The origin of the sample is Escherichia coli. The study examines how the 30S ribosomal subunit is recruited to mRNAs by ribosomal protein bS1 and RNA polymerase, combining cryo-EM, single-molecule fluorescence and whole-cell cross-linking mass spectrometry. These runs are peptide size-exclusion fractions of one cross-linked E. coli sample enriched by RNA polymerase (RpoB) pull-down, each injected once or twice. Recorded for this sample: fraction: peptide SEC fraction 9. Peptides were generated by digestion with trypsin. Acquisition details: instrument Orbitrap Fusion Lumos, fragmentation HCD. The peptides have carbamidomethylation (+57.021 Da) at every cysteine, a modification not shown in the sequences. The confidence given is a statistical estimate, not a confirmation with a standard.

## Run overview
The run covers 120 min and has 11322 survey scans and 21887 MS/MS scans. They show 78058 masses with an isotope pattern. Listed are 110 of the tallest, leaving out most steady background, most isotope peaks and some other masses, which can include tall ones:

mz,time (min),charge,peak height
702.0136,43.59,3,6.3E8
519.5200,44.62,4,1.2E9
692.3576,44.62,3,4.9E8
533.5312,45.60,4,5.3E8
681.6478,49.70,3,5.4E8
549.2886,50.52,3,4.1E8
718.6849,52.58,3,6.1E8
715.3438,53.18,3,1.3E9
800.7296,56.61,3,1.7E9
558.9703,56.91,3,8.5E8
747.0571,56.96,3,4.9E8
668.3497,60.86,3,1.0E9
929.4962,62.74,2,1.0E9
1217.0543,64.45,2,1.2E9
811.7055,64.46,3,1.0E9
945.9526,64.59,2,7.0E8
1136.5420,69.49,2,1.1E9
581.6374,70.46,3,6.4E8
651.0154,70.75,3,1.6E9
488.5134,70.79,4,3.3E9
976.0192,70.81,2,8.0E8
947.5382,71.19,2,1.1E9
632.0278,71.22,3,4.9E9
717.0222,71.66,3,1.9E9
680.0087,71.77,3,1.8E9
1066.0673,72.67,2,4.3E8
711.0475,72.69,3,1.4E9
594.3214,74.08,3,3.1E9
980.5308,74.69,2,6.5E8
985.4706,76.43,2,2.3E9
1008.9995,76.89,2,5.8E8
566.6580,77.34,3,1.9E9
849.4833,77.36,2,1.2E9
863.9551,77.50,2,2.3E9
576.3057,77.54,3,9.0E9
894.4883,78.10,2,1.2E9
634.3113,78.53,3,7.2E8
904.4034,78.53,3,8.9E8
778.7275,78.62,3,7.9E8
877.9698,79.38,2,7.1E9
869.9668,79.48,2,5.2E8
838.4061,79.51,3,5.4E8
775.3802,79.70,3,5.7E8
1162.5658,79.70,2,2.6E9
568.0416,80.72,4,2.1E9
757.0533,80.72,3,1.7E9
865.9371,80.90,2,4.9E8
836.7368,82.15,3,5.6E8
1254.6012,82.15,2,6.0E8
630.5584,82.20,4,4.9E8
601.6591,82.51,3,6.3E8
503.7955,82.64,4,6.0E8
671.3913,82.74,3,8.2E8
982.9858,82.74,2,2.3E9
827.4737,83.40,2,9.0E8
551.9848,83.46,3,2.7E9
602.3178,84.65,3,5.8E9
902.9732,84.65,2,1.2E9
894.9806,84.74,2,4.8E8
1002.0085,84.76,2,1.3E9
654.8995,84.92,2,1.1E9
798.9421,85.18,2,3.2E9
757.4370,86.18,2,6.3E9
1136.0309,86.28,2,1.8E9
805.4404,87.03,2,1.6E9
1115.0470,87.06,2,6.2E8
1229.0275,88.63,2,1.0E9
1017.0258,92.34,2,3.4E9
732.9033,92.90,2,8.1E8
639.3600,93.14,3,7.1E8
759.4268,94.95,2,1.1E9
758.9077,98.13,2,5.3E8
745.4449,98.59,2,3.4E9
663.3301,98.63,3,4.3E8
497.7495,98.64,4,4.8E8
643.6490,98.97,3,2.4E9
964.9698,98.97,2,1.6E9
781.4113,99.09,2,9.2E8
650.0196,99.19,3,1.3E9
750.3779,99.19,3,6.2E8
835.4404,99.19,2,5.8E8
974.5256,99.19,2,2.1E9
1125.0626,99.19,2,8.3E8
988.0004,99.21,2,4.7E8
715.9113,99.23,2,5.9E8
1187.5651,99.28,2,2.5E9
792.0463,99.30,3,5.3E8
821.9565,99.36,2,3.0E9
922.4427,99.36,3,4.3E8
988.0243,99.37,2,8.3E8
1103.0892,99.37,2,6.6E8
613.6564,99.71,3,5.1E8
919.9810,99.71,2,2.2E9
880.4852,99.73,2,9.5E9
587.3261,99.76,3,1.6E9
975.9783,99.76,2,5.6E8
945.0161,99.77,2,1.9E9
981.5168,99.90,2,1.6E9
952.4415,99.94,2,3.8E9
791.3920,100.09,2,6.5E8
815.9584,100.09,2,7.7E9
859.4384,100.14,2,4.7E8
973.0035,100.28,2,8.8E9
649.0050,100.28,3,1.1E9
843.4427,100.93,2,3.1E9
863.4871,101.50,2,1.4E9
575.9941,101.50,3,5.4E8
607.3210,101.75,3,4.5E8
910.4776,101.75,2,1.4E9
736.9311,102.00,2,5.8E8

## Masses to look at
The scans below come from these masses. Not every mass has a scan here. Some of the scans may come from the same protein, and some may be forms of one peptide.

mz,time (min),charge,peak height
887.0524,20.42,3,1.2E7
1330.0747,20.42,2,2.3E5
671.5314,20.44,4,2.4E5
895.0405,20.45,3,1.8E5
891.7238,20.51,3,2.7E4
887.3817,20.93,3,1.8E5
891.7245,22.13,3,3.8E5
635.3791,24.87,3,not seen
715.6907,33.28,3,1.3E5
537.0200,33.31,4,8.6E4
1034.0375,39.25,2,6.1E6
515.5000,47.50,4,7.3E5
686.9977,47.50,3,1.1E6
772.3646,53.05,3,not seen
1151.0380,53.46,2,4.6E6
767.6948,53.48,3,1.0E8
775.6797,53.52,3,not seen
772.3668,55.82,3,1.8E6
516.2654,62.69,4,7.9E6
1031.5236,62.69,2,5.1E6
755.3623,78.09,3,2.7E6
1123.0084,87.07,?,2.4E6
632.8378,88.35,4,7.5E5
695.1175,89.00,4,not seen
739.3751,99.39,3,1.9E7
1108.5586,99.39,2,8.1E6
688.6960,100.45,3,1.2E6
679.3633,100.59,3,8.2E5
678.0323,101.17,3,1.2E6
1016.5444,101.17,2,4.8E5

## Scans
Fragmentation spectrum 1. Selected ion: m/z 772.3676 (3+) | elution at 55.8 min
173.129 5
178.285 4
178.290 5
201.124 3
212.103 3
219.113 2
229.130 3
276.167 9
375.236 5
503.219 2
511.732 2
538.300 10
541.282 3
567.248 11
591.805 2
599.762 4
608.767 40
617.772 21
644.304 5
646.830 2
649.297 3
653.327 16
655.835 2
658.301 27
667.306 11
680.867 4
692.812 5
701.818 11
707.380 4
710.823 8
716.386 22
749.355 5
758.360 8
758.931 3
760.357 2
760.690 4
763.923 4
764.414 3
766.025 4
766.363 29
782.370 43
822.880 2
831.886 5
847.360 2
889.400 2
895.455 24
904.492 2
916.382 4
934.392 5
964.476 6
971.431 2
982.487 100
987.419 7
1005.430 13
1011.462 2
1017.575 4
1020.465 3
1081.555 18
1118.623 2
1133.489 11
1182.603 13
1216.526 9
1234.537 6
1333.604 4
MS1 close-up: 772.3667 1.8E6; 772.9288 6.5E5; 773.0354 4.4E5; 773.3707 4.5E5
Top candidate: FASTHTDSSAQTVSLEDYVSR(me)
P(correct): 90%
Alternatives: none found
Assignments: {"982.487": "y8", "782.370": "y6", "608.767": "b12-H2O(2+)", "766.363": "parent-H2O(3+)", "658.301": "b13-H2O(2+)", "895.455": "y7", "617.772": "b12(2+)", "1081.555": "y9", "653.327": "y5", "1182.603": "y10", "1005.430": "b10", "667.306": "b13(2+)", "701.818": "b14-H2O(2+)", "1133.489": "b11", "567.248": "b11(2+)", "538.300": "y4", "1216.526": "b12-H2O", "276.167": "y2", "710.823": "b14(2+)", "758.360": "b15-H2O(2+)", "987.419": "b10-H2O", "1234.537": "b12", "964.476": "y8-H2O", "934.392": "b9", "173.129": "internal TV-CO", "375.236": "y3", "831.886": "b16(2+)", "1333.604": "b13", "916.382": "b9-H2O", "541.282": "y9(2+)", "1020.465": "b19(2+)", "201.124": "internal TV", "889.400": "b17(2+)", "847.360": "b8", "822.880": "b16-H2O(2+)", "655.835": "y11(2+)", "591.805": "y10(2+)", "1011.462": "b19-H2O(2+)", "503.219": "b10(2+)", "219.113": "b2", "646.830": "y11-H2O(2+)"}

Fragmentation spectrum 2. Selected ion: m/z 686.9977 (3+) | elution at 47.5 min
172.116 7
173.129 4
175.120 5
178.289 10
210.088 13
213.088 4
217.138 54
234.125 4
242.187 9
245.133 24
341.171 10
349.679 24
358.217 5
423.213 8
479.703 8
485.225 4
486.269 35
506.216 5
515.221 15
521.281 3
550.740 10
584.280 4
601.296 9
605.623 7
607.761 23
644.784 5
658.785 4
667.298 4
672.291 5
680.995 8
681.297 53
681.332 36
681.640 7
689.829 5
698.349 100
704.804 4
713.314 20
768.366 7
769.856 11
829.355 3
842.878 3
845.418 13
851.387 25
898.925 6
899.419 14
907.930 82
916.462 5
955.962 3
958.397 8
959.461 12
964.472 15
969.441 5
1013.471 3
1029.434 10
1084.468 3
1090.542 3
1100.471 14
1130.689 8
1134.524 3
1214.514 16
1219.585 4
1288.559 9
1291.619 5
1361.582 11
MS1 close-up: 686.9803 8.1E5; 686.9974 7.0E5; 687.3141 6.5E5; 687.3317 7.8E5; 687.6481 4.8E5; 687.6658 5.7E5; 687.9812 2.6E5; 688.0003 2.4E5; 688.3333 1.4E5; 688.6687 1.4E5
Top candidate: MIIYLHGFDSNSPGNHEK
P(correct): 99%
Alternatives: none found
Assignments: {"907.930": "y16(2+)", "217.138": "a2", "681.332": "y6", "851.387": "y15(2+)", "245.133": "b2", "607.761": "y11-NH3(2+)", "713.314": "y13(2+)", "1214.514": "y11-NH3", "964.472": "y17(2+)", "899.419": "y16-NH3(2+)", "769.856": "y14(2+)", "341.171": "y6(2+)", "1288.559": "y12", "680.995": "parent-H2O(3+)", "605.623": "y16(3+)", "768.366": "y7", "898.925": "y16-H2O(2+)", "689.829": "b12(2+)", "1291.619": "b11", "358.217": "b3", "969.441": "y9", "644.784": "y12(2+)", "704.804": "y13-NH3(2+)", "485.225": "y9(2+)", "584.280": "y5", "1084.468": "y10", "842.878": "y15-NH3(2+)", "1090.542": "b9", "521.281": "b4", "955.962": "y17-NH3(2+)"}
Probably mixed in: TVTHM(ox)QDEAANFPDPVDR, charge 3, m/z 686.98; its peaks: y1 175.120, y4 486.269, y5 601.296, y6 698.349, b7 829.355, y7 845.418, b8 958.397, y8 959.461, b9 1029.434, b10 1100.471, b12 1361.582

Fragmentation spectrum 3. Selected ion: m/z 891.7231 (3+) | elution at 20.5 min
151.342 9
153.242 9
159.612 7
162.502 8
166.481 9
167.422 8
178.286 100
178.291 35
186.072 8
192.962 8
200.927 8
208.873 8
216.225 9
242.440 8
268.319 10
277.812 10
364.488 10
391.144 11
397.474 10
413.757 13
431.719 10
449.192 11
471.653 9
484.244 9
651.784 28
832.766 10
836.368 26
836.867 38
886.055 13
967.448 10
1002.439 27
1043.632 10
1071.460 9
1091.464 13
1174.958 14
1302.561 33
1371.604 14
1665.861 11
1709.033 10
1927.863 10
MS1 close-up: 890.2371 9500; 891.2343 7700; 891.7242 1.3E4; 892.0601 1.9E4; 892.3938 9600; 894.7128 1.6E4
Top candidate: KDE(me)PTQSSDPGSQPNSEEQAGGEER
P(correct): 20%
Alternatives: KD(me)EPTQSSDPGSQPNSEEQAGGEER 10%
Assignments for the first candidate: {"836.867": "y16(2+)+i", "1302.561": "y12", "651.784": "y12(2+)", "1002.439": "b9", "836.368": "y16(2+)", "1371.604": "b13", "886.055": "parent-NH3(3+)", "1091.464": "y10", "484.244": "b4"}

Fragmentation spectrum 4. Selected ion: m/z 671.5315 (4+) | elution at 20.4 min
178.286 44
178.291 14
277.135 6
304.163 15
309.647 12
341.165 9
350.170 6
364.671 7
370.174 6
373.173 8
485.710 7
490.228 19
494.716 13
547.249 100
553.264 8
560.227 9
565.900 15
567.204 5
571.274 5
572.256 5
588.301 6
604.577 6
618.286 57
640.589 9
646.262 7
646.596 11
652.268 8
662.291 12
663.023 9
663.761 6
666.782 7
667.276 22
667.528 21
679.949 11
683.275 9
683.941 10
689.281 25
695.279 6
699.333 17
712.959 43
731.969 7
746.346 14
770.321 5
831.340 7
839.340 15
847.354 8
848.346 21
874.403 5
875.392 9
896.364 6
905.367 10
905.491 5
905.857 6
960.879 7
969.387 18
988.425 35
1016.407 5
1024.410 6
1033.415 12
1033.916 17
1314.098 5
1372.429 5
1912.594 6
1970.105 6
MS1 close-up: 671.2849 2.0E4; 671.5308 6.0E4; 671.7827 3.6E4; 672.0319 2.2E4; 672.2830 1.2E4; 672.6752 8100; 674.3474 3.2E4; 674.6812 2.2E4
Top candidate: KDEPTQSSDPGSQPNSEEQAGGEER plus an aluminium ion in place of three protons (+23.958 Da), site not determined
P(correct): 90%
Alternatives: none found
Assignments: {"547.249": "y5", "618.286": "y6", "988.425": "b9", "667.276": "parent-NH3(4+)", "667.528": "parent-NH3(4+)+i", "848.346": "y16(2+)", "490.228": "y4", "969.387": "b18(2+)", "1033.916": "b19(2+)+i", "699.333": "b6", "839.340": "y16-H2O(2+)", "304.163": "y2", "746.346": "y7", "494.716": "b9(2+)", "1033.415": "b19(2+)", "309.647": "y6(2+)", "341.165": "b6-H2O(2+)", "875.392": "y8", "373.173": "b3", "553.264": "b5-H2O", "960.879": "b18-NH3(2+)", "364.671": "y7-H2O(2+)", "485.710": "b9-H2O(2+)", "370.174": "internal PGSQ", "1024.410": "b19-H2O(2+)", "277.135": "b5-H2O(2+)", "350.170": "b6(2+)", "905.857": "y17(2+)", "663.761": "y12(2+)", "571.274": "b5"}

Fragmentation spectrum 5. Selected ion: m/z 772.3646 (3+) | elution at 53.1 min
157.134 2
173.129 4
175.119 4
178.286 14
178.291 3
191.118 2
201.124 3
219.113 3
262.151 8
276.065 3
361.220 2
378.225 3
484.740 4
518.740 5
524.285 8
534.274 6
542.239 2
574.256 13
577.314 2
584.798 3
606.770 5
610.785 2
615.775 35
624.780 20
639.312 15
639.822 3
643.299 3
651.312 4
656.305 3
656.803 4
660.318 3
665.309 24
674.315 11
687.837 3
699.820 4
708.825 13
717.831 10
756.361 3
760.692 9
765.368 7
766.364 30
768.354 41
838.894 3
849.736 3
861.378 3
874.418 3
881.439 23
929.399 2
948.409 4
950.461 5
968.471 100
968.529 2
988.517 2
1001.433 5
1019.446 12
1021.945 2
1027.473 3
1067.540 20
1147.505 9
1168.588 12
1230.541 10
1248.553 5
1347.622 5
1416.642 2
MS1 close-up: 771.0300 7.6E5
Top candidate: no peptide assigned

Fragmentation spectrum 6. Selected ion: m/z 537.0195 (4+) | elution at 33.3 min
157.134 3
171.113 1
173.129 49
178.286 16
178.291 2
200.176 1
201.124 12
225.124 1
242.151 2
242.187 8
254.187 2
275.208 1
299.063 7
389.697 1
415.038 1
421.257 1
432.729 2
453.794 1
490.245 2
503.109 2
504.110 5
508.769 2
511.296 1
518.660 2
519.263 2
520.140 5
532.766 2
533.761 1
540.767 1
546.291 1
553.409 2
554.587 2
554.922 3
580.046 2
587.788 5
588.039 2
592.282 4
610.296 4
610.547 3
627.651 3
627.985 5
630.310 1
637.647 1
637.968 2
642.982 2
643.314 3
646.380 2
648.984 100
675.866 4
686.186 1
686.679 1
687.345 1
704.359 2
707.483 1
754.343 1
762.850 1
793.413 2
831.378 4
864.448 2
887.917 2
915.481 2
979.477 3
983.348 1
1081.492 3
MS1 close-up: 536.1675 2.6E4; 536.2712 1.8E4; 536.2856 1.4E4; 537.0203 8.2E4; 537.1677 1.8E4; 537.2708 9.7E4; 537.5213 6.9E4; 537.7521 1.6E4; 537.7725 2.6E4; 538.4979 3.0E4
Top candidate: SIGLIHQDNSTDAM(ox)EEIKK
P(correct): 99%
Alternatives: none found
Assignments: {"648.984": "y17(3+)", "173.129": "a2", "201.124": "b2", "242.187": "internal IK", "831.378": "y14(2+)", "592.282": "y15(3+)", "979.477": "y8", "554.922": "y14(3+)+i", "554.587": "y14(3+)", "432.729": "b8(2+)", "793.413": "y6", "508.769": "y9-CH4SO(2+)", "646.380": "y5", "532.766": "parent-NH3(4+)", "887.917": "y15(2+)", "490.245": "y8(2+)", "915.481": "y8-CH4SO", "540.767": "y9(2+)", "762.850": "y13(2+)", "275.208": "y2", "686.679": "y18(3+)", "171.113": "internal IG", "421.257": "internal GLIH"}

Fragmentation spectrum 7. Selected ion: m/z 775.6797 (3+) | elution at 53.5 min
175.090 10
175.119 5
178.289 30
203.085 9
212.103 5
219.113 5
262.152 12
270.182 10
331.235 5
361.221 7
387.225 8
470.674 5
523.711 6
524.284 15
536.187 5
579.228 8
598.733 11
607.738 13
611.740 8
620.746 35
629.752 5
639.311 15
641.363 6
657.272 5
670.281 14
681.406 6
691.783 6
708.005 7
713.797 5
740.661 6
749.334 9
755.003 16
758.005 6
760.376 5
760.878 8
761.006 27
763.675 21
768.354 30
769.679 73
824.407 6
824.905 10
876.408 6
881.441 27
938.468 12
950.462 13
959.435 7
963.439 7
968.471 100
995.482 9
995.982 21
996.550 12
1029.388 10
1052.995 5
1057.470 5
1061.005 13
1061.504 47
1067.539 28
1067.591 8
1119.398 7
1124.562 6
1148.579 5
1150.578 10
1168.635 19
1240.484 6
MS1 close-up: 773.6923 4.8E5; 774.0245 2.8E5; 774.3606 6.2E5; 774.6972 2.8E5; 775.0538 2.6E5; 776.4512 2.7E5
Top candidate: FASTHTDSSAQTVSLEDYVSR plus an aluminium ion in place of three protons (+23.958 Da), site not determined
P(correct): 90%
Alternatives: none found
Assignments: {"968.471": "y8", "769.679": "parent-H2O(3+)", "620.746": "b12-H2O(2+)", "768.354": "y6", "1067.539": "y9", "881.441": "y7", "639.311": "y5", "524.284": "y4", "670.281": "b13-H2O(2+)", "950.462": "y8-H2O", "262.152": "y2", "1029.388": "b10", "1150.578": "y10-H2O", "579.228": "b11(2+)", "361.221": "y3", "1240.484": "b12-H2O", "175.119": "y1", "713.797": "b14-H2O(2+)", "629.752": "b12(2+)", "219.113": "b2", "470.674": "b9-H2O(2+)"}

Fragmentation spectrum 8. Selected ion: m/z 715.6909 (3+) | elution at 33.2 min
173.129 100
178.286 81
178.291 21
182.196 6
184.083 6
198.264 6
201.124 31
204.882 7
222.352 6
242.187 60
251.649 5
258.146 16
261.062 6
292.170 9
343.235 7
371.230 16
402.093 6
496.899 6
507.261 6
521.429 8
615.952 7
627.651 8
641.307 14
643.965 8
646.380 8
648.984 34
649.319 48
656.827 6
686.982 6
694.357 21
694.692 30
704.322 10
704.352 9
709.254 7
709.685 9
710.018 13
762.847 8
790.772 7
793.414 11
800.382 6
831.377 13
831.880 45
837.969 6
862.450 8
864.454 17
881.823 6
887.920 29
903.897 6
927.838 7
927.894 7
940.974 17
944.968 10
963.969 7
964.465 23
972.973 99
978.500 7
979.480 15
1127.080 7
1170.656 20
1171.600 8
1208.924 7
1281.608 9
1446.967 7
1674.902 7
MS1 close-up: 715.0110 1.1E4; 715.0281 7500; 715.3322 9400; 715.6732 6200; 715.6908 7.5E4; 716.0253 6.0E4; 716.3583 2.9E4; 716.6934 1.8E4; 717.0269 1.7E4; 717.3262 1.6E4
The same neutral mass as scan 6, at another charge and at about the same time. Shared peaks include that scan's b2, y5, y6, y8, y13(2+), y14(2+), y15(2+) and y17(3+).
Top candidate: SIGLIHQDNSTDAM(ox)EEIKK
P(correct): 99%
Alternatives: none found
Assignments: {"173.129": "a2", "972.973": "y17(2+)", "242.187": "internal IK", "649.319": "y17(3+)+i", "648.984": "y17(3+)", "201.124": "b2", "694.692": "parent-CH4SO(3+)+i", "887.920": "y15(2+)", "964.465": "y17-NH3(2+)", "694.357": "parent-CH4SO(3+)", "864.454": "b8", "940.974": "y17-CH4SO(2+)", "258.146": "b3", "371.230": "b4", "979.480": "y8", "641.307": "b12(2+)", "831.377": "y14(2+)", "710.018": "parent-NH3(3+)", "793.414": "y6", "709.685": "parent-H2O(3+)", "1281.608": "b12", "762.847": "y13(2+)", "646.380": "y5", "343.235": "a4", "963.969": "y17-H2O(2+)", "978.500": "b9"}

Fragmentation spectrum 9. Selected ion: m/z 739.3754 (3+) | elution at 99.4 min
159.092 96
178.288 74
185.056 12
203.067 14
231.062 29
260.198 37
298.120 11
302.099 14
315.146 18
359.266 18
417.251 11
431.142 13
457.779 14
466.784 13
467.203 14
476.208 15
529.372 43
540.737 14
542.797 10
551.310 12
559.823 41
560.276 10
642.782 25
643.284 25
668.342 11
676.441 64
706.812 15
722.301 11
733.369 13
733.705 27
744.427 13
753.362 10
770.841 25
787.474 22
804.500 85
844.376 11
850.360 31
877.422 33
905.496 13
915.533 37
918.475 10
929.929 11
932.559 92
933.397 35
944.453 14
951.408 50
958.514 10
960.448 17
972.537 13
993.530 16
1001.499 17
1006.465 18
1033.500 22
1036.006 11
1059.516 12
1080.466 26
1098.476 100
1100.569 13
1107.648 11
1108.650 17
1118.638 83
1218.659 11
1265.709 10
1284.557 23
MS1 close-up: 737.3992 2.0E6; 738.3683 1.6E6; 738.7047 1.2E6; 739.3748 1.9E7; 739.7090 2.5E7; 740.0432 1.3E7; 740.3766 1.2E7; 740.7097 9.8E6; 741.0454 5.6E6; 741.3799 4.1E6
Top candidate: DDAEKYQTFWQQFGLVLK
P(correct): 99%
Alternatives: none found
Assignments: {"1098.476": "b9", "159.092": "immonium W", "932.559": "y8", "804.500": "y7", "1118.638": "y9", "676.441": "y6", "951.408": "b8", "529.372": "y5", "559.823": "y9(2+)", "260.198": "y2", "915.533": "y8-NH3", "933.397": "b8-H2O", "850.360": "b7", "231.062": "b2", "733.705": "parent-NH3(3+)", "1080.466": "b9-H2O", "770.841": "b12(2+)", "643.284": "b10(2+)+i", "642.782": "b10(2+)", "1284.557": "b10", "787.474": "y7-NH3", "359.266": "y3", "315.146": "internal WQ", "993.530": "y16(2+)", "476.208": "b8(2+)", "706.812": "b11(2+)", "467.203": "b8-H2O(2+)", "540.737": "b9-H2O(2+)", "302.099": "b3", "203.067": "a2", "466.784": "y8(2+)", "431.142": "b4", "733.369": "parent-H2O(3+)", "551.310": "y9-NH3(2+)", "722.301": "b6", "844.376": "b13(2+)", "417.251": "internal FGLV", "1265.709": "y10"}
Probably mixed in: M(ox)VEREEAVVWDILDEVIR, charge 3, m/z 739.72; its peaks: y6 744.427, b8 960.448, y8 972.537, b9 1059.516

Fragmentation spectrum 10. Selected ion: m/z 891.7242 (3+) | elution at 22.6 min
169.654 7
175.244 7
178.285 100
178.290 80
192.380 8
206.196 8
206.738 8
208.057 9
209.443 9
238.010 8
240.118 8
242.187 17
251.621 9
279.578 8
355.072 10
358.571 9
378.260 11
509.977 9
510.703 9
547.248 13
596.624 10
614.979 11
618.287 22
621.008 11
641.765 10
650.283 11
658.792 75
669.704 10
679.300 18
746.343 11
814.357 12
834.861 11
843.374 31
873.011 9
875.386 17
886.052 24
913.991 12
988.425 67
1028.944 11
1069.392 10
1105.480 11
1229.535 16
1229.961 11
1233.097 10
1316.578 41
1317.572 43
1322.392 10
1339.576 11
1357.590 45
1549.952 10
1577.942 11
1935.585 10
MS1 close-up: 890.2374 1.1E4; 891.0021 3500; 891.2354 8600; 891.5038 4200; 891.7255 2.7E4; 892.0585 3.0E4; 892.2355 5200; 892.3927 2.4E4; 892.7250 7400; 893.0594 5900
Top candidate: KDEPTQSSDPGSQPNSE(me)EQAGGEER
P(correct): 40%
Alternatives: none found
Assignments: {"658.792": "y12(2+)", "988.425": "b9", "1357.590": "b13", "1317.572": "y12+i", "1316.578": "y12", "843.374": "y16(2+)", "886.052": "parent-NH3(3+)", "618.287": "y6", "679.300": "b13(2+)", "875.386": "y8", "1229.535": "b12", "547.248": "y5", "746.343": "y7", "1105.480": "y10", "834.861": "y16-NH3(2+)", "1339.576": "b13-H2O", "650.283": "y12-NH3(2+)"}

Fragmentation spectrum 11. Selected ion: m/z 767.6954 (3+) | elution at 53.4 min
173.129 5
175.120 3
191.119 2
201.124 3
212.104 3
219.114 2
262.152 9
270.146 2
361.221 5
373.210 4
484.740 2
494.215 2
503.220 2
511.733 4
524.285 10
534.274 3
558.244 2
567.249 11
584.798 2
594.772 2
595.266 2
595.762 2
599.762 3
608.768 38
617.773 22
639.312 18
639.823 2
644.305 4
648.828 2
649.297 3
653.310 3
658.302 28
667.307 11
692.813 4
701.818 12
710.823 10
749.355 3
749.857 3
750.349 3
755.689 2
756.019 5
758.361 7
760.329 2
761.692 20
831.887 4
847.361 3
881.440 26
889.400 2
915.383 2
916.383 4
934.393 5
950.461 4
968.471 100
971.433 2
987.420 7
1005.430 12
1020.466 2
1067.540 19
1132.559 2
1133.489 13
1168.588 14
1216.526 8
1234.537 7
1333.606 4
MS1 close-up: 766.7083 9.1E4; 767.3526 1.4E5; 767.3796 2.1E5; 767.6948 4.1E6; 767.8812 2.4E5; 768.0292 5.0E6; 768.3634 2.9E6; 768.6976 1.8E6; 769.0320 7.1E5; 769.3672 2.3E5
Compared with scan 1, this peptide measures about 14.02 Da lighter. Shared peaks include that scan's b12, b12(2+), b13, b13(2+), b14(2+), b16(2+), b17(2+) and b19(2+). Moved by the same mass: scan 1's y2 to 262.152, y3 to 361.221, y4 to 524.285, y5 to 639.312, y7 to 881.440.
Top candidate: FASTHTDSSAQTVSLEDYVSR
P(correct): 99%
Alternatives: none found
Assignments: {"968.471": "y8", "608.768": "b12-H2O(2+)", "658.302": "b13-H2O(2+)", "881.440": "y7", "617.773": "b12(2+)", "761.692": "parent-H2O(3+)", "1067.540": "y9", "639.312": "y5", "1168.588": "y10", "1133.489": "b11", "701.818": "b14-H2O(2+)", "1005.430": "b10", "667.307": "b13(2+)", "567.249": "b11(2+)", "524.285": "y4", "710.823": "b14(2+)", "262.152": "y2", "1216.526": "b12-H2O", "758.361": "b15-H2O(2+)", "1234.537": "b12", "987.420": "b10-H2O", "361.221": "y3", "173.129": "internal TV-CO", "934.393": "b9", "950.461": "y8-H2O", "916.383": "b9-H2O", "831.887": "b16(2+)", "1333.606": "b13", "201.124": "internal TV", "534.274": "y9(2+)", "175.120": "y1", "750.349": "y6-H2O", "847.361": "b8", "219.114": "b2", "503.220": "b10(2+)", "889.400": "b17(2+)", "494.215": "b10-H2O(2+)", "558.244": "b11-H2O(2+)", "584.798": "y10(2+)", "191.119": "a2", "760.329": "b7", "484.740": "y8(2+)", "639.823": "y11-H2O(2+)", "1020.466": "b19(2+)", "648.828": "y11(2+)"}

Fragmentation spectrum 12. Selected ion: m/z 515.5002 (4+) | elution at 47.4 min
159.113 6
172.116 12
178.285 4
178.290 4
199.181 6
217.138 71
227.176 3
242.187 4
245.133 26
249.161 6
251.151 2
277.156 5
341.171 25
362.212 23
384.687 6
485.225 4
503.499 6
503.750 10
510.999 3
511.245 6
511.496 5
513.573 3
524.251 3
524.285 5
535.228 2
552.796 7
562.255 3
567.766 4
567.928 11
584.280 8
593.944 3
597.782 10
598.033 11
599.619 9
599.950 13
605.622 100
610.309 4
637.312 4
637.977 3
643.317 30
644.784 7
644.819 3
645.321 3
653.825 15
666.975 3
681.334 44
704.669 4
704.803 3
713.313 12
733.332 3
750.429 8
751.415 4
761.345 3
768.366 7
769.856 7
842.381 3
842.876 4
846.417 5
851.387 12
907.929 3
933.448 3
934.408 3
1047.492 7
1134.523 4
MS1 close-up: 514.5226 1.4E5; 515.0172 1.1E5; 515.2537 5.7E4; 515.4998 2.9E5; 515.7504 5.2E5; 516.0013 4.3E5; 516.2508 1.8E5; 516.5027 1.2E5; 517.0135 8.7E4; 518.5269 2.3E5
Same neutral mass as scan 2, in a different charge state and at about the same time. Recurring here: that scan's y7, y9(2+), y12(2+), y13(2+), y14(2+), y15(2+), y16(2+) and y16(3+).
Top candidate: MIIYLHGFDSNSPGNHEK
P(correct): 99%
Alternatives: none found
Assignments: {"605.622": "y16(3+)", "217.138": "a2", "681.334": "y6", "643.317": "y17(3+)", "245.133": "b2", "341.171": "y6(2+)", "713.313": "y13(2+)", "851.387": "y15(2+)", "567.928": "y15(3+)", "584.280": "y5", "768.366": "y7", "769.856": "y14(2+)", "644.784": "y12(2+)", "199.181": "internal II-CO", "384.687": "y7(2+)", "249.161": "internal IY-CO", "511.245": "parent-NH3(4+)", "511.496": "parent-NH3(4+)+i", "277.156": "internal IY", "637.312": "b11-H2O(2+)", "842.876": "y15-NH3(2+)", "485.225": "y9(2+)", "510.999": "parent-H2O(4+)", "513.573": "y14(3+)", "704.803": "y13-NH3(2+)", "761.345": "y14-NH3(2+)", "227.176": "internal II", "907.929": "y16(2+)", "842.381": "y15-H2O(2+)", "535.228": "internal PGNHE", "251.151": "internal LH"}

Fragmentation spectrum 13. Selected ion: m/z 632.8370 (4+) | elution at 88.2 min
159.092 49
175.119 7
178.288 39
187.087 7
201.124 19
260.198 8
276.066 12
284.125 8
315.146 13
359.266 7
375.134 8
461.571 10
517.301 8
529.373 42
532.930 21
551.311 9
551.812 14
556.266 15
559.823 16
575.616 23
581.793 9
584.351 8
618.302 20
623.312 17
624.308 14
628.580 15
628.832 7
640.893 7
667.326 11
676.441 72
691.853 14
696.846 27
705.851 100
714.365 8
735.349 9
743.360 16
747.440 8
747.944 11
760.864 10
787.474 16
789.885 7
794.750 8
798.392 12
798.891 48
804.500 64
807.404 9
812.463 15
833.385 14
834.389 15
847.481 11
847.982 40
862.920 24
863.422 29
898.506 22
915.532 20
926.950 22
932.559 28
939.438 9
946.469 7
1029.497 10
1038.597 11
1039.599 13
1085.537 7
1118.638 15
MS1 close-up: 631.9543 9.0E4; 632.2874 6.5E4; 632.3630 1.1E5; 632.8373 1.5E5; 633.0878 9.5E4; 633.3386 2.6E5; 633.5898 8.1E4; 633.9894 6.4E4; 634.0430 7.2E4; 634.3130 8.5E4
Relative to scan 9, the neutral mass is about 312.21 Da heavier. Shared peaks include scan 9's y2, y3, y5, y6, y7, y8, y9 and y9(2+). Shifted by that mass, divided by the ion's charge: scan 9's b4 to 743.360 (b7 here), b10(2+) to 798.891 (b13(2+) here), b11(2+) to 862.920 (b14(2+) here), b12(2+) to 926.950 (b15(2+) here).
Top candidate: LAKDDAEKYQTFWQQFGLVLK
P(correct): 99%
Alternatives: none found
Assignments: {"705.851": "b12(2+)", "676.441": "y6", "804.500": "y7", "159.092": "immonium W", "798.891": "b13(2+)", "529.373": "y5", "863.422": "b14(2+)+i", "932.559": "y8", "696.846": "b12-H2O(2+)", "862.920": "b14(2+)", "575.616": "b14(3+)", "926.950": "b15(2+)", "532.930": "b13(3+)", "915.532": "y8-NH3", "618.302": "b15(3+)", "623.312": "b11-H2O(2+)", "787.474": "y7-NH3", "743.360": "b7", "559.823": "y9(2+)", "628.580": "parent-NH3(4+)", "1118.638": "y9", "315.146": "internal WQ", "667.326": "b16(3+)", "581.793": "b10(2+)", "551.311": "y9-NH3(2+)", "260.198": "y2", "794.750": "b20(3+)", "628.832": "parent-NH3(4+)+i", "359.266": "y3", "789.885": "b13-H2O(2+)", "1085.537": "b18(2+)"}

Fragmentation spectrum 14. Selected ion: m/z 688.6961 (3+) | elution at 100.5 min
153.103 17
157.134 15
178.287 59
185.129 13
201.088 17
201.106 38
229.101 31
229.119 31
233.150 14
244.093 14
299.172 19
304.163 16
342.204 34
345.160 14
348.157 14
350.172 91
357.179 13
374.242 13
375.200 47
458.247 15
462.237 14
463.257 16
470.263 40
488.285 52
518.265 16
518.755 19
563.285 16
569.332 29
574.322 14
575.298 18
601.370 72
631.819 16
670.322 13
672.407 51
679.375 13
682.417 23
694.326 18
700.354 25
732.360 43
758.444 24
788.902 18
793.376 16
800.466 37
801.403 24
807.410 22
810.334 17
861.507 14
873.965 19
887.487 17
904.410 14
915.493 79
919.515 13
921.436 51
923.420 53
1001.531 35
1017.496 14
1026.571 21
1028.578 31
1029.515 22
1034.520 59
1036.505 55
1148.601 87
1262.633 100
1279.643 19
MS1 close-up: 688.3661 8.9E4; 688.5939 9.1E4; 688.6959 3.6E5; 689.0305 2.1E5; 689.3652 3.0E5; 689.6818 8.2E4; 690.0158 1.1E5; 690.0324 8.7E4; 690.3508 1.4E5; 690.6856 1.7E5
Top candidate: FSEW(diox)VELLLDQALLAER
P(correct): 80%
Alternatives: none found
Assignments: {"915.493": "y8", "601.370": "y5", "1036.505": "b8", "923.420": "b7", "488.285": "y4", "672.407": "y6", "375.200": "y3", "470.263": "internal LLDQ", "800.466": "y7", "342.204": "internal VEL", "1028.578": "y9", "810.334": "b6", "304.163": "y2", "458.247": "y8(2+)", "357.179": "internal LDQ"}

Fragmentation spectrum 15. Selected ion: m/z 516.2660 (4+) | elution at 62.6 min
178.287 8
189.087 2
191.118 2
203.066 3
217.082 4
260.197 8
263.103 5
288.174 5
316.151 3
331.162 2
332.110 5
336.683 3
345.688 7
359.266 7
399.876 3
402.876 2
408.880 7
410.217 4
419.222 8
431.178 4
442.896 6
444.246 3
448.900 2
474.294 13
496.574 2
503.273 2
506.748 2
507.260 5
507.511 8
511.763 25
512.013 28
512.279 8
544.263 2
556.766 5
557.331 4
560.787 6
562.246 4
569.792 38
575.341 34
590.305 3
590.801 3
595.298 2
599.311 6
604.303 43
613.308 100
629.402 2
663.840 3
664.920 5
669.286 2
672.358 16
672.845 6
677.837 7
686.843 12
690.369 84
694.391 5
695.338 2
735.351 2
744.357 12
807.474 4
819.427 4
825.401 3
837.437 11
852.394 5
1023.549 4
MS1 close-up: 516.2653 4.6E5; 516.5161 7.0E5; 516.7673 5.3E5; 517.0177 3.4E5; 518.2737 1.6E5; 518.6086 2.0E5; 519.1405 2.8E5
Top candidate: SDKIIHLTDDSFDTDVLK
P(correct): 99%
Alternatives: none found
Assignments: {"613.308": "b11(2+)", "690.369": "y6", "604.303": "b11-H2O(2+)", "569.792": "b10(2+)", "575.341": "y5", "512.013": "parent-NH3(4+)", "511.763": "parent-H2O(4+)", "672.358": "y6-H2O", "474.294": "y4", "686.843": "b12(2+)", "744.357": "b13(2+)", "837.437": "y7", "419.222": "y7(2+)", "260.197": "y2", "512.279": "b9(2+)", "345.688": "y6(2+)", "359.266": "y3", "677.837": "b12-H2O(2+)", "560.787": "b10-H2O(2+)", "332.110": "internal TDD", "288.174": "y5(2+)", "263.103": "internal FD", "694.391": "b6", "852.394": "b15(2+)", "557.331": "b5", "431.178": "internal DTDV", "410.217": "y7-H2O(2+)", "819.427": "y7-H2O", "807.474": "b7", "1023.549": "b9", "217.082": "internal TD", "203.066": "b2", "336.683": "y6-H2O(2+)", "444.246": "b4", "316.151": "internal TDV", "189.087": "internal TD-CO", "496.574": "b13(3+)", "503.273": "b9-H2O(2+)", "331.162": "b3", "735.351": "b13-H2O(2+)"}

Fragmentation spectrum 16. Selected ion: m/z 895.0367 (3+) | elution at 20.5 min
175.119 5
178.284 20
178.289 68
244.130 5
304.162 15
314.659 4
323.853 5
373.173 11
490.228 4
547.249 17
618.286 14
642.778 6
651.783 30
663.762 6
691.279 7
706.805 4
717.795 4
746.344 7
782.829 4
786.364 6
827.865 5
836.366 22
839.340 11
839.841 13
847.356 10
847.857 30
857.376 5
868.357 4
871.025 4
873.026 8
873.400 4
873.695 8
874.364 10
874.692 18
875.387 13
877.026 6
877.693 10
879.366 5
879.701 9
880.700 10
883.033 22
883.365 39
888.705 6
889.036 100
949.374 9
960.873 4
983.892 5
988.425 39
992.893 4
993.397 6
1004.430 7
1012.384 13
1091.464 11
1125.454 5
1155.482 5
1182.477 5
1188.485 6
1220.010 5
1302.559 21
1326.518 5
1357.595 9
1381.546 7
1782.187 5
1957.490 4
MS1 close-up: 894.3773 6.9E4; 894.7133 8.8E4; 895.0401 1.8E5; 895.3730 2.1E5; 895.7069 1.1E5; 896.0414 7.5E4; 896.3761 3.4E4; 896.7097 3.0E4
Same neutral mass as scan 4, at another charge and at about the same time. A modification may sit on another residue here, which would move the fragments between the two sites. Recurring here: scan 4's b3, y2, y4, y5, y6, y7 and y8.
Top candidate: KDEPTQSSDPGSQPNSEEQAGGEER and an aluminium ion in place of three protons (+23.958 Da), position not fixed by the fragments
P(correct): 90%
Alternatives: none found
Assignments: {"889.036": "parent-H2O(3+)", "651.783": "y12(2+)", "836.366": "y16(2+)", "1302.559": "y12", "547.249": "y5", "304.162": "y2", "618.286": "y6", "875.387": "y8", "1012.384": "b9", "1091.464": "y10", "373.173": "b3", "949.374": "y18(2+)", "1381.546": "b13", "1004.430": "y9", "746.344": "y7", "691.279": "b13(2+)", "642.778": "y12-H2O(2+)", "786.364": "b7", "993.397": "y19(2+)+i", "1188.485": "y11-NH3", "857.376": "y8-H2O", "244.130": "b2", "175.119": "y1", "983.892": "y19-H2O(2+)", "706.805": "y13-H2O(2+)", "992.893": "y19(2+)", "490.228": "y4", "873.400": "b8", "960.873": "b18-NH3(2+)"}

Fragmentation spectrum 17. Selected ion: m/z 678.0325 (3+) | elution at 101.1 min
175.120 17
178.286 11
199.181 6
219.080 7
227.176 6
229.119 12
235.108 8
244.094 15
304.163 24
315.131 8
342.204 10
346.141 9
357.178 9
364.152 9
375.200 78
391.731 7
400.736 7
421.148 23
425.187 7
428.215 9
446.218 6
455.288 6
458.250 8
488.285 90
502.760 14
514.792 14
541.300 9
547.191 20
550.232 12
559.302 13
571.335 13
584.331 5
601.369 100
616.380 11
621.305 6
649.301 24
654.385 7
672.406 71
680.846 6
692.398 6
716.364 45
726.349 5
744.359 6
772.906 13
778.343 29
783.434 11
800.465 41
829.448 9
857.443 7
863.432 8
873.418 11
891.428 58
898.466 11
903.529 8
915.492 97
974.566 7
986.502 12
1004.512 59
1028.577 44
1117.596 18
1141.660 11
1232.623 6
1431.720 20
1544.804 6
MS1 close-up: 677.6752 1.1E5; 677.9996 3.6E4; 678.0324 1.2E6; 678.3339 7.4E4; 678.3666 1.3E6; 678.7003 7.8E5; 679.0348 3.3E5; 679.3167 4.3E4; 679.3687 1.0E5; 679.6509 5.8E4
Top candidate: FSEWVELLLDQALLAER
P(correct): 99%
Alternatives: none found
Assignments: {"601.369": "y5", "915.492": "y8", "488.285": "y4", "375.200": "y3", "672.406": "y6", "1004.512": "b8", "891.428": "b7", "1028.577": "y9", "800.465": "y7", "778.343": "b6", "649.301": "b5", "304.163": "y2", "1431.720": "b12", "1117.596": "b9", "175.120": "y1", "244.094": "internal DQ", "514.792": "y9(2+)", "571.335": "y10(2+)", "550.232": "b4", "986.502": "b8-H2O", "229.119": "internal VE", "783.434": "y7-NH3", "873.418": "b7-H2O", "898.466": "y8-NH3", "1141.660": "y10", "342.204": "internal VEL", "364.152": "b3", "428.215": "internal LDQA", "357.178": "internal LDQ", "346.141": "b3-H2O", "235.108": "b2", "458.250": "y8(2+)", "315.131": "internal DQA", "863.432": "a7", "391.731": "y7-H2O(2+)", "400.736": "y7(2+)", "621.305": "a5", "1232.623": "b10", "199.181": "internal LL-CO", "455.288": "internal VELL", "692.398": "y12(2+)", "227.176": "internal LL", "1544.804": "b13"}

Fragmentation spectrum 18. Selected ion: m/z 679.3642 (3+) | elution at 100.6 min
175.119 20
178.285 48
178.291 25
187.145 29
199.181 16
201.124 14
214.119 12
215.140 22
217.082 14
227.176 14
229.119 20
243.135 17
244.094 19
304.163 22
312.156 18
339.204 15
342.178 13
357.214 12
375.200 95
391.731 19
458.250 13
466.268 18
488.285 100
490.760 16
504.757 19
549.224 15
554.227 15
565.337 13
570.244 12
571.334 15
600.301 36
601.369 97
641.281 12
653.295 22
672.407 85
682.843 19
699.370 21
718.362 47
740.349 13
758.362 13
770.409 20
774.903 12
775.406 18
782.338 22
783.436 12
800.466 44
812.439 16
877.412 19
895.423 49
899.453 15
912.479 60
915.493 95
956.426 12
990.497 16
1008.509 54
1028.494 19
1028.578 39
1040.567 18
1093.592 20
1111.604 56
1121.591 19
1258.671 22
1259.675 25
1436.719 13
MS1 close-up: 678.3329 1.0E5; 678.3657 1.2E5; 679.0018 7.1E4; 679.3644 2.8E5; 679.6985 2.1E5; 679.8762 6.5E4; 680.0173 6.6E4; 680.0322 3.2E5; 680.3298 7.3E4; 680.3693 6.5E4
Against scan 17, this peptide measures about 4.00 Da heavier. The peaks in common include scan 17's y4, y5, y6, y7, y8, y8(2+), y9 and y10(2+). Shifted by that mass: that scan's b4 to 554.227, b5 to 653.295, b6 to 782.338, b7 to 895.423, b8 to 1008.509.
Top candidate: FSEW(kyn)VELLLDQALLAER
P(correct): 85%
Alternatives: none found
Assignments: {"488.285": "y4", "601.369": "y5", "915.493": "y8", "375.200": "y3", "672.407": "y6", "1008.509": "b8", "895.423": "b7", "800.466": "y7", "1028.578": "y9", "215.140": "internal EL-CO", "304.163": "y2", "782.338": "b6", "653.295": "b5", "1093.592": "a9", "175.119": "y1", "229.119": "internal VE", "1121.591": "b9", "244.094": "internal DQ", "877.412": "b7-H2O", "391.731": "y7-H2O(2+)", "243.135": "internal EL", "199.181": "internal LL-CO", "990.497": "b8-H2O", "571.334": "y10(2+)", "554.227": "b4", "201.124": "internal VE-CO", "227.176": "internal LL", "217.082": "internal SE", "458.250": "y8(2+)", "783.436": "y7-NH3"}

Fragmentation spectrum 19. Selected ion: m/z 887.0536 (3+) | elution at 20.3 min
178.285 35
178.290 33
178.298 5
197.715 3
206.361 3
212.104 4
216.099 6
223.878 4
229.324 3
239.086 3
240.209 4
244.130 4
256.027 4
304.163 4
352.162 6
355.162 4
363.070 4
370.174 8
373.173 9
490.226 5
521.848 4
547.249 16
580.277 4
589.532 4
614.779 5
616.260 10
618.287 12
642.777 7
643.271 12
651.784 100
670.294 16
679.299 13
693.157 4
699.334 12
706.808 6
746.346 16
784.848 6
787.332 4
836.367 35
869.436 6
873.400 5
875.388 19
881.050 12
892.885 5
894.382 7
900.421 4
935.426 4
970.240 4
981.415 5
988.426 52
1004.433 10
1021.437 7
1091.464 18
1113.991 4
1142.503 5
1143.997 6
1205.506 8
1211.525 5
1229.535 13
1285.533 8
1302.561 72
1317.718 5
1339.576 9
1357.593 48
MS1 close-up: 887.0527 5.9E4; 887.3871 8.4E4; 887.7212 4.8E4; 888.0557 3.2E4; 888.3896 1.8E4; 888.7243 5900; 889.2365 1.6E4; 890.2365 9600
Relative to scan 16, the neutral mass is about 23.95 Da lighter. Recurring here: that scan's y6, y7, y8, y9, y10, y12, y12(2+) and y16(2+). Shifted by that mass, divided by the ion's charge: scan 16's b9 to 988.426, b13 to 1357.593, b13(2+) to 679.299.
Top candidate: KDEPTQSSDPGSQPNSEEQAGGEER
P(correct): 99%
Alternatives: none found
Assignments: {"651.784": "y12(2+)", "1302.561": "y12", "988.426": "b9", "1357.593": "b13", "836.367": "y16(2+)", "875.388": "y8", "1091.464": "y10", "670.294": "b13-H2O(2+)", "547.249": "y5", "746.346": "y7", "1229.535": "b12", "679.299": "b13(2+)", "618.287": "y6", "699.334": "b6", "881.050": "parent-H2O(3+)", "643.271": "y12-NH3(2+)", "1004.433": "y9", "616.260": "internal PTQSSD", "1339.576": "b13-H2O", "373.173": "b3", "370.174": "internal PGSQ", "1285.533": "y12-NH3", "1205.506": "y11", "1021.437": "b19(2+)", "642.777": "y12-H2O(2+)", "784.848": "b15(2+)", "216.099": "internal QS", "1143.997": "y22(2+)", "706.808": "y13-H2O(2+)", "873.400": "b8", "892.885": "b17(2+)", "1142.503": "b11", "490.226": "y4", "1211.525": "b12-H2O", "355.162": "b3-H2O", "244.130": "b2", "212.104": "internal PN", "304.163": "y2"}

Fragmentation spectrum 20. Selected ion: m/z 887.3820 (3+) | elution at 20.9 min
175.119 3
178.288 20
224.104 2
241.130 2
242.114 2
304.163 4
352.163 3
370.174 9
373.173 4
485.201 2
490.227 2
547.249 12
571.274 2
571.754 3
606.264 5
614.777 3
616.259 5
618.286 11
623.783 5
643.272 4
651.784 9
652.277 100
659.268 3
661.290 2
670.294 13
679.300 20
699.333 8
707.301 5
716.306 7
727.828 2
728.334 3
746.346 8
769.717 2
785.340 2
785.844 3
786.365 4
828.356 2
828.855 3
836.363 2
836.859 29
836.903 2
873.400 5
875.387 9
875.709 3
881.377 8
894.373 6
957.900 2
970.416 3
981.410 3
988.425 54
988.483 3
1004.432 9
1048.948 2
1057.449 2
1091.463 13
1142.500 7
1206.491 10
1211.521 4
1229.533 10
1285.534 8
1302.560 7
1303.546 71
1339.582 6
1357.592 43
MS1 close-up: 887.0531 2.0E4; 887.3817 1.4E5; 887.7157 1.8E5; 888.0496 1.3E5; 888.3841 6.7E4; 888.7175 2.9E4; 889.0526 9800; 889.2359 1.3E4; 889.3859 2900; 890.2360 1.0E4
Against scan 19, this peptide measures about 0.99 Da heavier. Shared peaks include scan 19's y2, y4, y5, y6, y7, y8, y9 and y10. Shifted by that mass, divided by the ion's charge: that scan's b15(2+) to 785.340, y11 to 1206.491, y12 to 1303.546, y12(2+) to 652.277, y16(2+) to 836.859.
Top candidate: KDEPTQSSDPGSQPN(deam)SEEQAGGEER
P(correct): 99%
Alternatives: none found
Assignments: {"652.277": "y12(2+)", "1303.546": "y12", "988.425": "b9", "1357.592": "b13", "836.859": "y16(2+)", "679.300": "b13(2+)", "1091.463": "y10", "670.294": "b13-H2O(2+)", "547.249": "y5", "618.286": "y6", "1229.533": "b12", "1206.491": "y11", "370.174": "internal PGSQ", "1004.432": "y9", "875.387": "y8", "699.333": "b6", "881.377": "parent-H2O(3+)", "746.346": "y7", "1285.534": "y12-H2O", "716.306": "y13(2+)", "1142.500": "b11", "894.373": "y17(2+)", "1339.582": "b13-H2O", "616.259": "internal PTQSSD", "707.301": "y13-H2O(2+)", "606.264": "b12-H2O(2+)", "873.400": "b8", "304.163": "y2", "786.365": "b7", "373.173": "b3", "643.272": "y12-H2O(2+)", "1211.521": "b12-H2O", "828.855": "b16(2+)", "571.754": "b11(2+)", "981.410": "y19(2+)", "970.416": "b9-H2O", "785.844": "b15(2+)+i", "175.119": "y1", "728.334": "y7-H2O", "224.104": "internal PGS-H2O", "490.227": "y4", "957.900": "b18(2+)", "242.114": "internal PGS", "1057.449": "b20(2+)", "727.828": "b14(2+)", "571.274": "b5", "785.340": "b15(2+)"}

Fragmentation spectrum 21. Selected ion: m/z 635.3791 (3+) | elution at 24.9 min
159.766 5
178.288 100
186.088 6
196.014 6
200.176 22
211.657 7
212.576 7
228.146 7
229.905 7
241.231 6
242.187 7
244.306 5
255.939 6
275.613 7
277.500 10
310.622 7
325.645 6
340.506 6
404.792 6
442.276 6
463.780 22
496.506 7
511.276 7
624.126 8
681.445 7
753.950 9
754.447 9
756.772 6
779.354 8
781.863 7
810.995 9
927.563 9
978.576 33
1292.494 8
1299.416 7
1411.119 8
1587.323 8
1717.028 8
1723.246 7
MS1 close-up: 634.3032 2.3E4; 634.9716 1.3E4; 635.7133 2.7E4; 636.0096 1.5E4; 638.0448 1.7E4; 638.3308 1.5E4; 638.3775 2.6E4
Top candidate: none found

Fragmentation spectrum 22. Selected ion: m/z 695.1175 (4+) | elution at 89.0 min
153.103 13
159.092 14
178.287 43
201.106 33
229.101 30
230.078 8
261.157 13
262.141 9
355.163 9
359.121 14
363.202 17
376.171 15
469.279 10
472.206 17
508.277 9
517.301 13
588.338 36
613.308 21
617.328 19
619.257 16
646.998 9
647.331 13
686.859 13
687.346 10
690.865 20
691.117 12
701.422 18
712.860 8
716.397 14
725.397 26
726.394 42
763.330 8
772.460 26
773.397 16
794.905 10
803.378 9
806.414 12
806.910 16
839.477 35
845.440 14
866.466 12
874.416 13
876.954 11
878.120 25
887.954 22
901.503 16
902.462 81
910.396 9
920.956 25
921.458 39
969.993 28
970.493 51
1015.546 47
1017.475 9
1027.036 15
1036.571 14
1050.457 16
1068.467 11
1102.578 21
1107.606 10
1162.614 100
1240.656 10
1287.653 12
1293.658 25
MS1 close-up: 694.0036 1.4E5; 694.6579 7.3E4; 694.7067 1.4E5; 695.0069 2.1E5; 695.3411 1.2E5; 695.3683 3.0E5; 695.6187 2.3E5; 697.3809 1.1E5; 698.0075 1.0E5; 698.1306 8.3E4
Top candidate: NRLDNIIWFDHLSTDVIHQVVDK
P(correct): 99%
Alternatives: none found
Assignments: {"970.493": "b16(2+)", "726.394": "b6", "921.458": "b15(2+)+i", "588.338": "y5", "839.477": "b7", "969.993": "y16(2+)", "725.397": "y6", "920.956": "b15(2+)", "613.308": "b5", "690.865": "parent-NH3(4+)", "363.202": "y6(2+)", "773.397": "b19(3+)", "1027.036": "b17(2+)", "159.092": "immonium W", "647.331": "b16(3+)", "806.414": "b20(3+)", "1287.653": "b10", "691.117": "parent-NH3(4+)+i", "876.954": "y15(2+)", "469.279": "y8(2+)", "1240.656": "y11", "794.905": "y14-NH3(2+)", "646.998": "y16(3+)", "262.141": "y2", "712.860": "b11(2+)"}
Probably mixed in: DNEIYQFASIGEVNQDLK, charge 3, m/z 695.01; its peaks: b2 230.078, b3 359.121, b4 472.206, y5 617.328, y6 716.397, b6 763.330, y7 845.440, y8 902.462, b7 910.396, y9 1015.546, b9 1068.467, y10 1102.578

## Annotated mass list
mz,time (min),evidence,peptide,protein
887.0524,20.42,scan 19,KDEPTQSSDPGSQPNSEEQAGGEER,clpA
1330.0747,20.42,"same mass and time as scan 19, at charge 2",KDEPTQSSDPGSQPNSEEQAGGEER,clpA
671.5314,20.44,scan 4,"KDEPTQSSDPGSQPNSEEQAGGEER plus an aluminium ion in place of three protons (+23.958 Da), site not determined",clpA
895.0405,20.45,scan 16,KDEPTQSSDPGSQPNSEEQAGGEER with an aluminium ion in place of three protons (+23.958 Da) (unlocalised),clpA
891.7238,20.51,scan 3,KDE(me)PTQSSDPGSQPNSEEQAGGEER (only a guess),"clpA, if the peptide is right"
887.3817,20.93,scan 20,KDEPTQSSDPGSQPN(deam)SEEQAGGEER,clpA
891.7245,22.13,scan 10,KDEPTQSSDPGSQPNSE(me)EQAGGEER (only a guess),"clpA, if the peptide is right"
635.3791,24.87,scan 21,unknown,-
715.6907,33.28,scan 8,SIGLIHQDNSTDAM(ox)EEIKK,clpA
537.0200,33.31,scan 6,SIGLIHQDNSTDAM(ox)EEIKK,clpA
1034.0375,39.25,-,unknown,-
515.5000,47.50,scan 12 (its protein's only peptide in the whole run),MIIYLHGFDSNSPGNHEK,ycfP (rests on one peptide)
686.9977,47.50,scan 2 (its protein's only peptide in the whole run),MIIYLHGFDSNSPGNHEK,ycfP (rests on one peptide)
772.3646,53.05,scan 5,unknown,-
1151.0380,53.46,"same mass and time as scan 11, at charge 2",FASTHTDSSAQTVSLEDYVSR,htpG
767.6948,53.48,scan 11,FASTHTDSSAQTVSLEDYVSR,htpG
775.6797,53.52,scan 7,"FASTHTDSSAQTVSLEDYVSR and an aluminium ion in place of three protons (+23.958 Da), position not fixed by the fragments",htpG
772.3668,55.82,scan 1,FASTHTDSSAQTVSLEDYVSR(me),htpG
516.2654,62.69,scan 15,SDKIIHLTDDSFDTDVLK,trxA
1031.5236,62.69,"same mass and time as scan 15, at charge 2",SDKIIHLTDDSFDTDVLK,trxA
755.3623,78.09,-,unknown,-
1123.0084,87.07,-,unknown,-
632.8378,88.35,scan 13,LAKDDAEKYQTFWQQFGLVLK,htpG
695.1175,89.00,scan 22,NRLDNIIWFDHLSTDVIHQVVDK,clpA
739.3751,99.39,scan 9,DDAEKYQTFWQQFGLVLK,htpG
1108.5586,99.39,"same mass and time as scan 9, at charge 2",DDAEKYQTFWQQFGLVLK,htpG
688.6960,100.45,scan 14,FSEW(diox)VELLLDQALLAER (uncertain),"htpG, if the peptide is right"
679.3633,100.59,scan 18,FSEW(kyn)VELLLDQALLAER,htpG
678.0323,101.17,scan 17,FSEWVELLLDQALLAER,htpG
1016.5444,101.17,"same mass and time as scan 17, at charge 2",FSEWVELLLDQALLAER,htpG

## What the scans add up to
- Scans 1, 7, 9, 11, 13, 17 and 18: 4 peptides of Chaperone protein HtpG (htpG, P0A6Z5). These scans cover residues 363-383, 402-422 and 589-605 of its 624 residues. Scan 14 may belong here too.
- Scans 4, 6, 8, 16, 19, 20 and 22: 3 peptides of ATP-dependent Clp protease ATP-binding subunit ClpA (clpA, P0ABI1). These scans cover residues 144-168, 616-634 and 642-664 of its 758 residues. Scans 3 and 10 may belong here too.